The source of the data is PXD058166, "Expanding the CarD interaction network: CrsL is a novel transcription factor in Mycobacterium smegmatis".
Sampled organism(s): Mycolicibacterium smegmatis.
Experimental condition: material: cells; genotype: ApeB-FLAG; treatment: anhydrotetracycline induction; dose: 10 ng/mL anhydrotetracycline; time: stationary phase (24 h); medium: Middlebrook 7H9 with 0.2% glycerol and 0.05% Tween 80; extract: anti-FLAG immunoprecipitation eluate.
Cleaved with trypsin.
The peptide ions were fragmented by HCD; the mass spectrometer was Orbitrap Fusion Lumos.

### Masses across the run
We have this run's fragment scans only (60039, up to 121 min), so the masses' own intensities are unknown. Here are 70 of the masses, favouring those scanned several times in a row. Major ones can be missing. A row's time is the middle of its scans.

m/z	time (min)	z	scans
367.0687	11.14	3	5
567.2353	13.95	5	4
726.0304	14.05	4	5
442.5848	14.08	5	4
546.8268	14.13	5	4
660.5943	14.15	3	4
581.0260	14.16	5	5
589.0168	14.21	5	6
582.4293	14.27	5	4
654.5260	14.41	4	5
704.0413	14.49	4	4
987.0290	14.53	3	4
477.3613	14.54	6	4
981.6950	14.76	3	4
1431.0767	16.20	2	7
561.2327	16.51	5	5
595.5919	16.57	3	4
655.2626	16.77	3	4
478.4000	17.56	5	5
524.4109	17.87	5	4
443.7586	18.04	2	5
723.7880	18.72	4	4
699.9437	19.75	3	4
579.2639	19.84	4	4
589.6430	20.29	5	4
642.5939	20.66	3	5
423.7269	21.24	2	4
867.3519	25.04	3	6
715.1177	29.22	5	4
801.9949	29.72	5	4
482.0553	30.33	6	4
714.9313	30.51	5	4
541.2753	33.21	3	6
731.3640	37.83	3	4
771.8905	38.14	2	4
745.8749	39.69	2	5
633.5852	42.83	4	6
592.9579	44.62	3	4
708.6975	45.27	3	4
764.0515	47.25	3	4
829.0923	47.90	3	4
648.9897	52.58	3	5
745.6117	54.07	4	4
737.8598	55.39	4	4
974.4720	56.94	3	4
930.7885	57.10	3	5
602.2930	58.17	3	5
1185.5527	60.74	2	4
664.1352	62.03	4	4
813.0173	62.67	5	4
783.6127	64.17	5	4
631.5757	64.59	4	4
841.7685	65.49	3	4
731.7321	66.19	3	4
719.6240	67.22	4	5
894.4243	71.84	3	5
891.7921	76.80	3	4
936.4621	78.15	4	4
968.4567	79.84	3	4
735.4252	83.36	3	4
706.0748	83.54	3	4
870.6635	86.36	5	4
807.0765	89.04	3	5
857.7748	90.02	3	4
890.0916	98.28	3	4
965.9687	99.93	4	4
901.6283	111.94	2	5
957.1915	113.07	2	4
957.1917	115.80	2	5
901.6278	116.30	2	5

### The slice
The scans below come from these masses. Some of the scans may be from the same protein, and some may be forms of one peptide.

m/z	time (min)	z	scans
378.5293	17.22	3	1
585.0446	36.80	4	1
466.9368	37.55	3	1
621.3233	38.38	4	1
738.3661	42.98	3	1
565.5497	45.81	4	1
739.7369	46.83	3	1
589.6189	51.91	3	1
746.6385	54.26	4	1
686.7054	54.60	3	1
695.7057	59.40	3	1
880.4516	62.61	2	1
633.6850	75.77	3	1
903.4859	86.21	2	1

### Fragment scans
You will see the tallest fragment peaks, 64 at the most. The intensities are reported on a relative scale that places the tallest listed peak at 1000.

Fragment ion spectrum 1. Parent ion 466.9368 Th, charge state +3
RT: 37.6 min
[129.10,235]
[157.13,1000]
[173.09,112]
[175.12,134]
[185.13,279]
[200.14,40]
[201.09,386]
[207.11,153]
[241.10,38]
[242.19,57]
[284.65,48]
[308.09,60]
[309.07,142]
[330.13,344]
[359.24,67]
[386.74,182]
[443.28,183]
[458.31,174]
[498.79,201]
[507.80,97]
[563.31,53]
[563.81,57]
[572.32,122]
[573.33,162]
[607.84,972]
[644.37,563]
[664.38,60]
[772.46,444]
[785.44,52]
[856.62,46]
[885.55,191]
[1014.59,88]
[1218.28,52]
Potential peptides:
1. AIAEEIKADVLAR | very strong
From: Trehalase (MSMEG_4535, A0R0W9)
Assigned peaks: {"157.13": "a2", "173.09": "int(AE-28)", "175.12": "y1", "185.13": "b2", "200.14": "int(KA)", "201.09": "int(AE)", "242.19": "int(IK)", "330.13": "int(AEE)", "359.24": "y3", "386.74": "y7^2+", "443.28": "y8^2+", "458.31": "y4", "498.79": "y9-18^2+", "507.80": "y9^2+", "563.31": "y10-18^2+", "563.81": "y10-18^2+ M+1", "572.32": "y10^2+", "573.33": "y5", "607.84": "y11^2+", "644.37": "y6", "664.38": "y12^2+", "772.46": "y7", "885.55": "y8", "1014.59": "y9"}

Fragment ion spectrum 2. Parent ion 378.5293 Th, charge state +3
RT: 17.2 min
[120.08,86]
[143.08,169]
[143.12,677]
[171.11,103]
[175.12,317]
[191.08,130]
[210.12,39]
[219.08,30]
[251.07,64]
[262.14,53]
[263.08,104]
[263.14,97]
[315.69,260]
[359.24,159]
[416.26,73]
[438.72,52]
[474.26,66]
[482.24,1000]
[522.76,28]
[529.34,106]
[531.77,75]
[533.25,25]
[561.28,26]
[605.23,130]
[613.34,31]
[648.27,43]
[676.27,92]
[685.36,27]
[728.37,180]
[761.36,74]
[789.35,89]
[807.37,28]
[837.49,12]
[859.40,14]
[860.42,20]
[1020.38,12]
Potential peptides:
1. AVSMDRDALR | very strong
From: CRP-like cAMP-activated global transcriptional regulator (MSMEI_6029, I7GFH6)
Assigned peaks: {"143.12": "a2", "171.11": "b2", "175.12": "y1", "191.08": "int(SM-28)", "219.08": "int(SM)", "315.69": "y5^2+", "359.24": "y3", "438.72": "y7^2+", "474.26": "y4", "482.24": "y8^2+", "522.76": "y9-18^2+", "531.77": "y9^2+", "613.34": "y5-17", "728.37": "y6-17", "859.40": "y7-17"}

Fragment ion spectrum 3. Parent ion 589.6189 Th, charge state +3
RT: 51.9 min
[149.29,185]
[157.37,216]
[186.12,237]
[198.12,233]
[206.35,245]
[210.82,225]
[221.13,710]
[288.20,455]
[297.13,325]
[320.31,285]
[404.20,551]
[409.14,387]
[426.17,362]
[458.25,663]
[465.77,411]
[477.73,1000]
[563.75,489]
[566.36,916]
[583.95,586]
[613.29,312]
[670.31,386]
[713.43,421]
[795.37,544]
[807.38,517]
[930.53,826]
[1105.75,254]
Potential peptides:
1. QWINVGDFPDHPWR | strong
From: Trehalase (MSMEG_4535, A0R0W9)
Assigned peaks: {"297.13": "b2-18", "404.20": "y6^2+", "458.25": "y3", "477.73": "y7^2+", "563.75": "y9^2+", "613.29": "y10^2+", "670.31": "y11^2+", "795.37": "b7-18", "807.38": "y6"}

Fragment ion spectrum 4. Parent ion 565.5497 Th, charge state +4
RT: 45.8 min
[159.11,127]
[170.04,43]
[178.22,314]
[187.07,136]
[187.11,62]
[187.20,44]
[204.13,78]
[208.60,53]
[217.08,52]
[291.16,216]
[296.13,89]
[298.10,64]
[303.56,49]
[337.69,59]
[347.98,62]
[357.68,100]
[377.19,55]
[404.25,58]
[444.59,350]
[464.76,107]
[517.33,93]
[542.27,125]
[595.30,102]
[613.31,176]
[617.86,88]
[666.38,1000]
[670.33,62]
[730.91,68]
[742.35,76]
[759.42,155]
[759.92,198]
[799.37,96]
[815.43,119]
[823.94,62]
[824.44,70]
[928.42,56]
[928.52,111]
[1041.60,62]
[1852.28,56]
Potential peptides:
1. GHTVFAEGEPGDRLYIIISGK | very strong
From: CRP-like cAMP-activated global transcriptional regulator (MSMEI_6029, I7GFH6)
Assigned peaks: {"187.07": "int(EG)", "187.11": "y2-17", "204.13": "y2", "291.16": "y3", "296.13": "b3", "377.19": "b4-18", "404.25": "y4", "444.59": "y12^3+", "517.33": "y5", "542.27": "b5", "595.30": "b6-18", "613.31": "b6", "617.86": "y11^2+", "666.38": "y12^2+", "742.35": "b7", "759.42": "y14^2+", "759.92": "y14^2+ M+1", "799.37": "b8", "823.94": "y15^2+", "824.44": "y15^2+ M+1", "928.42": "b9"}

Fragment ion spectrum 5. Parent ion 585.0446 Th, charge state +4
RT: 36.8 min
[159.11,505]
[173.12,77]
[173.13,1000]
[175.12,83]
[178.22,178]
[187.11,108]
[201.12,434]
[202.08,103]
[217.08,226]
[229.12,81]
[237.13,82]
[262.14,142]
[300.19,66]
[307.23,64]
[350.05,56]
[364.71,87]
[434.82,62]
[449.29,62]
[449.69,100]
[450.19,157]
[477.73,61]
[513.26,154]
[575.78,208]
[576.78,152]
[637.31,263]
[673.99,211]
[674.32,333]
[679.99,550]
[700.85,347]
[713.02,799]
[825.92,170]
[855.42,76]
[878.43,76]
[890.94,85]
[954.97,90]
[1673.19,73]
Potential peptides:
1. SLVEEELHHLSGYDNSRPVR | strong
From: Trehalase (MSMEG_4535, A0R0W9)
Assigned peaks: {"173.13": "a2", "175.12": "y1", "201.12": "b2", "202.08": "int(NS)", "229.12": "int(VE)", "300.19": "b3", "364.71": "y6^2+", "513.26": "y13^3+", "575.78": "y10^2+", "679.99": "y17^3+", "700.85": "y12^2+", "713.02": "y18^3+", "825.92": "y14^2+", "954.97": "y16^2+"}

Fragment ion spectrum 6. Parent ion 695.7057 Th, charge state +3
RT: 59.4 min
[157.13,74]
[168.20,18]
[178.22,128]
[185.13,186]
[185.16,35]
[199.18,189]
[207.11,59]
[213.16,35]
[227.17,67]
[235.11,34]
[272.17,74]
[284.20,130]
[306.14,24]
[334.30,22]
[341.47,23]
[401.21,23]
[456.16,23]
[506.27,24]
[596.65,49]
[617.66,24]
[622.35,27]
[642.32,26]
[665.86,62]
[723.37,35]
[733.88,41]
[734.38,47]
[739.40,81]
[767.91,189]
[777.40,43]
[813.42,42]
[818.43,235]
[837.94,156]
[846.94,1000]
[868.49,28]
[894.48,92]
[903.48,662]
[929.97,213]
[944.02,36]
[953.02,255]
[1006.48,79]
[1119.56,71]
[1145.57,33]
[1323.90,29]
Potential peptides:
1. LLSFASPLHLYAEEIEPR | strong
From: Trehalase (MSMEG_4535, A0R0W9)
Assigned peaks: {"199.18": "a2", "227.17": "b2", "272.17": "y2", "401.21": "y3", "733.88": "y12^2+", "734.38": "y12^2+ M+1", "777.40": "y13^2+", "929.97": "y16^2+", "1006.48": "y8", "1119.56": "y9"}

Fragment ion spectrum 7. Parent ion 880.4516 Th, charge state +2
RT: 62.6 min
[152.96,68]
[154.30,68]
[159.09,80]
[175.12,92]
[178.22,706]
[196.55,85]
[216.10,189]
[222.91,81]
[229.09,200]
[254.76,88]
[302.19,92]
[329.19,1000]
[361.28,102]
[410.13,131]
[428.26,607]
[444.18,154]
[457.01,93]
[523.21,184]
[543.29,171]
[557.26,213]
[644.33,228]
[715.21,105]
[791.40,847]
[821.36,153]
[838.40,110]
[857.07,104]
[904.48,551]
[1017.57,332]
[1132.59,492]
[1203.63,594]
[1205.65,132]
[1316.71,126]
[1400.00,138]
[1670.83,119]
Potential peptides:
1. TNNNLADLIFTDVPGR | very strong
From: CRP-like cAMP-activated global transcriptional regulator (MSMEI_6029, I7GFH6)
Assigned peaks: {"175.12": "y1", "216.10": "b2", "229.09": "int(NN)", "329.19": "y3", "428.26": "y4", "444.18": "b4", "543.29": "y5", "557.26": "b5", "644.33": "y6", "791.40": "y7", "838.40": "b8-18", "904.48": "y8", "1017.57": "y9", "1132.59": "y10", "1203.63": "y11", "1316.71": "y12"}

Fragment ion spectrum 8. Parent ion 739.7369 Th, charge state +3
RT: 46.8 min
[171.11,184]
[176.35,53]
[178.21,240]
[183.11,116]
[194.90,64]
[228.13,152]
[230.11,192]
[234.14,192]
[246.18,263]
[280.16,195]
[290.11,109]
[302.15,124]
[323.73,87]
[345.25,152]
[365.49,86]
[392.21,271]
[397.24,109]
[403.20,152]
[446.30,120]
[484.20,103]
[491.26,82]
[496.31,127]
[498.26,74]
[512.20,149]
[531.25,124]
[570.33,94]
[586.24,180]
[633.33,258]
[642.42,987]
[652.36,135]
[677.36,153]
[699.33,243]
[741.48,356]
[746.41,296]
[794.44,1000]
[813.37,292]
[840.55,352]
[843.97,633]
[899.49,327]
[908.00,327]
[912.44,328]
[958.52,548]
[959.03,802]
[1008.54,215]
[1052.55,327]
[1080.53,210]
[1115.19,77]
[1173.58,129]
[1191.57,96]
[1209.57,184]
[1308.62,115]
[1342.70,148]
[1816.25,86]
Potential peptides:
1. LGMTQVFDENNKVVPVTVVK | very strong
From: Large ribosomal subunit protein uL3 (rplC, A0QSD1)
Assigned peaks: {"171.11": "b2", "228.13": "int(QV)", "230.11": "int(TQ)", "246.18": "y2", "290.11": "int(GMT)", "302.15": "b3", "345.25": "y3", "397.24": "int(VPVT)", "403.20": "b4", "446.30": "y4", "496.31": "int(PVTVV)", "531.25": "b5", "642.42": "y6", "741.48": "y7", "794.44": "y14^2+", "840.55": "y8", "843.97": "y15^2+", "899.49": "y16-17^2+", "908.00": "y16^2+", "958.52": "y17^2+", "959.03": "y17^2+ M+1", "1052.55": "y19^2+"}

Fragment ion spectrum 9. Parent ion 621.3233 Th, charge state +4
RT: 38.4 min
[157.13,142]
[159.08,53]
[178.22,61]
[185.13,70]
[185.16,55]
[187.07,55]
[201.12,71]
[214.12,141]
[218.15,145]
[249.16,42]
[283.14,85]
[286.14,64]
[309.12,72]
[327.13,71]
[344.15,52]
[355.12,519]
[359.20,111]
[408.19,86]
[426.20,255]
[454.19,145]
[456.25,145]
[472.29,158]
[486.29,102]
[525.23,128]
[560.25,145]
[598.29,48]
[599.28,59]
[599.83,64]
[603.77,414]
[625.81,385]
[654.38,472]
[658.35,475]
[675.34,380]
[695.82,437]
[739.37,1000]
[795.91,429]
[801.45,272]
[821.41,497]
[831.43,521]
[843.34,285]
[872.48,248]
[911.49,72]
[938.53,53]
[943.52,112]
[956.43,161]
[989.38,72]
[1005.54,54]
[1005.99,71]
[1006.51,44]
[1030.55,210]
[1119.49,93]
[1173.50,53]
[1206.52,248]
Potential peptides:
1. IRTTERDGYSAVQLAYGEISPR | strong
From: Large ribosomal subunit protein uL3 (rplC, A0QSD1)
Assigned peaks: {"359.20": "y3", "472.29": "b4", "625.81": "b11^2+", "658.35": "y6", "675.34": "b12^2+", "739.37": "b13^2+", "795.91": "b14^2+", "821.41": "y7", "831.43": "b15^2+", "1005.54": "y9", "1005.99": "b18^2+"}

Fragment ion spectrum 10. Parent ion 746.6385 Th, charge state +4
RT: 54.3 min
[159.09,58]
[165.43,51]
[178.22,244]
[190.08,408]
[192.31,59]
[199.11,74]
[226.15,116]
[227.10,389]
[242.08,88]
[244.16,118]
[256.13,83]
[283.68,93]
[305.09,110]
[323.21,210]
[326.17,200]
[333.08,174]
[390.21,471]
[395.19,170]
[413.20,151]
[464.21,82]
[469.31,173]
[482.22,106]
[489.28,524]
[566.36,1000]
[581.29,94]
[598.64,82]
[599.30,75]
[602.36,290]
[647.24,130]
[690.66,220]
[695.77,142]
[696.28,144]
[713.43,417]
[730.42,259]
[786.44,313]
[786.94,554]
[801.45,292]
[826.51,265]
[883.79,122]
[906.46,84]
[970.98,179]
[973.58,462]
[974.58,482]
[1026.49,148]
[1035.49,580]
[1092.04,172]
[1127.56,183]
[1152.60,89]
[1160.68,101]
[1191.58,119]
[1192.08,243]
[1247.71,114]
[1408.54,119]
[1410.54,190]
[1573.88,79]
Potential peptides:
1. FGTQEGGALRVTHDLTQEEIAQLVGASR | strong
From: CRP-like cAMP-activated global transcriptional regulator (MSMEI_6029, I7GFH6)
Assigned peaks: {"390.21": "y4", "489.28": "y5", "602.36": "y6", "690.66": "b19^3+", "730.42": "y7", "801.45": "y8", "906.46": "b17^2+", "970.98": "b18^2+", "1026.49": "b19-18^2+", "1035.49": "b19^2+", "1092.04": "b20^2+", "1127.56": "b21^2+", "1191.58": "b22^2+", "1192.08": "b22^2+ M+1"}

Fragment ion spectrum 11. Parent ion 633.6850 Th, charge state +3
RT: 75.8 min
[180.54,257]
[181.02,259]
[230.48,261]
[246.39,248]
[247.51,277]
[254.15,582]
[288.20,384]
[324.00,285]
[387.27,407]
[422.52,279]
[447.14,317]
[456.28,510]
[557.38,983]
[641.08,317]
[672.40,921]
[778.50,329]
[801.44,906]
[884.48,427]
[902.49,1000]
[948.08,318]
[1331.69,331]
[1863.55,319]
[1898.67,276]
Potential peptides:
1. ATVLAIADELTEDGLVLR | strong
From: Trehalase (MSMEG_4535, A0R0W9)
Assigned peaks: {"254.15": "b3-18", "288.20": "y2", "387.27": "y3", "456.28": "b5", "557.38": "y5", "672.40": "y6", "801.44": "y7", "902.49": "y8"}

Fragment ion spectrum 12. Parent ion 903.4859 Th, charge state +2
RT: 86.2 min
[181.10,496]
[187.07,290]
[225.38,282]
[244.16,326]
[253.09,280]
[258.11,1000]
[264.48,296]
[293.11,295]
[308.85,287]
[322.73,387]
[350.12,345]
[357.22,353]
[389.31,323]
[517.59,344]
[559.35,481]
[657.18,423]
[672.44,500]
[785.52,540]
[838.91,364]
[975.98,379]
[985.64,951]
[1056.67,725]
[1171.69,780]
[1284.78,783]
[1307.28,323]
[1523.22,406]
Potential peptides:
1. YGDDALDASLLLAVLTR | strong
From: Trehalase (MSMEG_4535, A0R0W9)
Assigned peaks: {"559.35": "y5", "672.44": "y6", "785.52": "y7", "985.64": "y9", "1056.67": "y10", "1171.69": "y11", "1284.78": "y12"}

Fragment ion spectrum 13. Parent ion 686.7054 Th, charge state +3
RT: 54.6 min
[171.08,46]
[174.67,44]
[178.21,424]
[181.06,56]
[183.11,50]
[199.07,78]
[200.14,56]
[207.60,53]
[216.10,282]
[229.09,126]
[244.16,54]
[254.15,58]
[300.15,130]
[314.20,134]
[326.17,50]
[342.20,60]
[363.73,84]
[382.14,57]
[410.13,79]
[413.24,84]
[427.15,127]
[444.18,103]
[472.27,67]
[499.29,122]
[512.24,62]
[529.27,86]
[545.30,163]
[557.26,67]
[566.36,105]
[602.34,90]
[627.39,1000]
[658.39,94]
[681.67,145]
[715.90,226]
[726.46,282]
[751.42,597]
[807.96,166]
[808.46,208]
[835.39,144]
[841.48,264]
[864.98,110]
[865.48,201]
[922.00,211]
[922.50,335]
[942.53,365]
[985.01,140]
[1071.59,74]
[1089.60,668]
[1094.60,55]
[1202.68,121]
Against scan 7, this peptide measures about 298.21 Da heavier. Shared peaks include scan 7's b2, b4 and b5. Shifted by that mass: that scan's y3 to 627.39 (y6 here), y4 to 726.46 (y7 here), y5 to 841.48 (y8 here), y6 to 942.53 (y9 here), y7 to 1089.60 (y10 here).
Potential peptides:
1. TNNNLADLIFTDVPGRVAK | very strong
From: CRP-like cAMP-activated global transcriptional regulator (MSMEI_6029, I7GFH6)
Assigned peaks: {"199.07": "b2-17", "200.14": "y2-18", "216.10": "b2", "229.09": "int(NN)", "254.15": "int(VPG)", "300.15": "int(LAD)", "314.20": "y6^2+", "342.20": "int(DLI)", "363.73": "y7^2+", "413.24": "int(LADL)", "427.15": "b4-17", "444.18": "b4", "529.27": "a5", "545.30": "y10^2+", "557.26": "b5", "627.39": "y6", "658.39": "y12^2+", "715.90": "y13^2+", "726.46": "y7", "751.42": "y14^2+", "807.96": "y15^2+", "808.46": "y15^2+ M+1", "841.48": "y8", "864.98": "y16^2+", "865.48": "y16^2+ M+1", "922.00": "y17^2+", "922.50": "y17^2+ M+1", "942.53": "y9", "1071.59": "y10-18", "1089.60": "y10", "1202.68": "y11"}

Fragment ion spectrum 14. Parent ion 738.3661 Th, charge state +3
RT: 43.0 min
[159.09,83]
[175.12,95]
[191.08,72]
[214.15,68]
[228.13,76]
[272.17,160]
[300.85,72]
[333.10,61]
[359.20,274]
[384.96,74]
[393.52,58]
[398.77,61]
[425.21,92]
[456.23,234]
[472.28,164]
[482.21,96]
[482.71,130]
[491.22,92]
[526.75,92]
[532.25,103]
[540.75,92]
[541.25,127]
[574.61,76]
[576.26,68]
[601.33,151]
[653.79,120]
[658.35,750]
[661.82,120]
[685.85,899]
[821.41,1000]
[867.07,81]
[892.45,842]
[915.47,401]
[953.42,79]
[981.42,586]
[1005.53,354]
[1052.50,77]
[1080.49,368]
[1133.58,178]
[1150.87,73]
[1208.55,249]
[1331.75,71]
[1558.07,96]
Against scan 9, this peptide measures about 269.19 Da lighter. Recurring here: that scan's y3, y6, y7 and y9. Moved by the same mass, divided by the ion's charge: that scan's b11^2+ to 491.22 (b9^2+ here), b12^2+ to 540.75 (b10^2+ here).
Potential peptides:
1. TTERDGYSAVQLAYGEISPR | very strong
From: Large ribosomal subunit protein uL3 (rplC, A0QSD1)
Assigned peaks: {"175.12": "y1", "228.13": "y4-17^2+", "272.17": "y2", "359.20": "y3", "472.28": "y4", "482.21": "b9-18^2+", "491.22": "b9^2+", "540.75": "b10^2+", "601.33": "y5", "658.35": "y6", "821.41": "y7", "892.45": "y8", "953.42": "a9", "981.42": "b9", "1005.53": "y9", "1052.50": "a10", "1080.49": "b10", "1133.58": "y10", "1208.55": "b11"}

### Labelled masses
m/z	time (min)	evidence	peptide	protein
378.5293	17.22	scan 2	AVSMDRDALR	CRP-like cAMP-activated global transcriptional regulator (I7GFH6)
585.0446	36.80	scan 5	SLVEEELHHLSGYDNSRPVR	MSMEG_4535
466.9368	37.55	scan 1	AIAEEIKADVLAR	MSMEG_4535
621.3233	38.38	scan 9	IRTTERDGYSAVQLAYGEISPR	rplC
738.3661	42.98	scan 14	TTERDGYSAVQLAYGEISPR	rplC
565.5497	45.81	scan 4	GHTVFAEGEPGDRLYIIISGK	CRP-like cAMP-activated global transcriptional regulator (I7GFH6)
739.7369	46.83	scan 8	LGMTQVFDENNKVVPVTVVK	rplC
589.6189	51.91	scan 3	QWINVGDFPDHPWR	MSMEG_4535
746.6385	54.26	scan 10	FGTQEGGALRVTHDLTQEEIAQLVGASR	CRP-like cAMP-activated global transcriptional regulator (I7GFH6)
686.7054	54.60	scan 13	TNNNLADLIFTDVPGRVAK	CRP-like cAMP-activated global transcriptional regulator (I7GFH6)
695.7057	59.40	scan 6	LLSFASPLHLYAEEIEPR	MSMEG_4535
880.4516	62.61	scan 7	TNNNLADLIFTDVPGR	CRP-like cAMP-activated global transcriptional regulator (I7GFH6)
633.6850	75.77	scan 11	ATVLAIADELTEDGLVLR	MSMEG_4535
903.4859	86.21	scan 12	YGDDALDASLLLAVLTR	MSMEG_4535

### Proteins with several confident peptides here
- Scans 1, 3, 5, 6, 11 and 12: 6 peptides of Trehalase (MSMEG_4535, A0R0W9). These scans cover residues 267-280, 377-396, 495-507, 519-535, 546-563 and 607-624 of its 668 residues.
- Scans 2, 4, 7, 10 and 13: 5 peptides of CRP-like cAMP-activated global transcriptional regulator (MSMEI_6029, I7GFH6). These scans cover residues 34-54, 101-110, 134-152 and 161-188 of its 224 residues.
- Scans 8, 9 and 14: 3 peptides of Large ribosomal subunit protein uL3 (rplC, A0QSD1). These scans cover residues 11-30 and 39-60 of its 217 residues.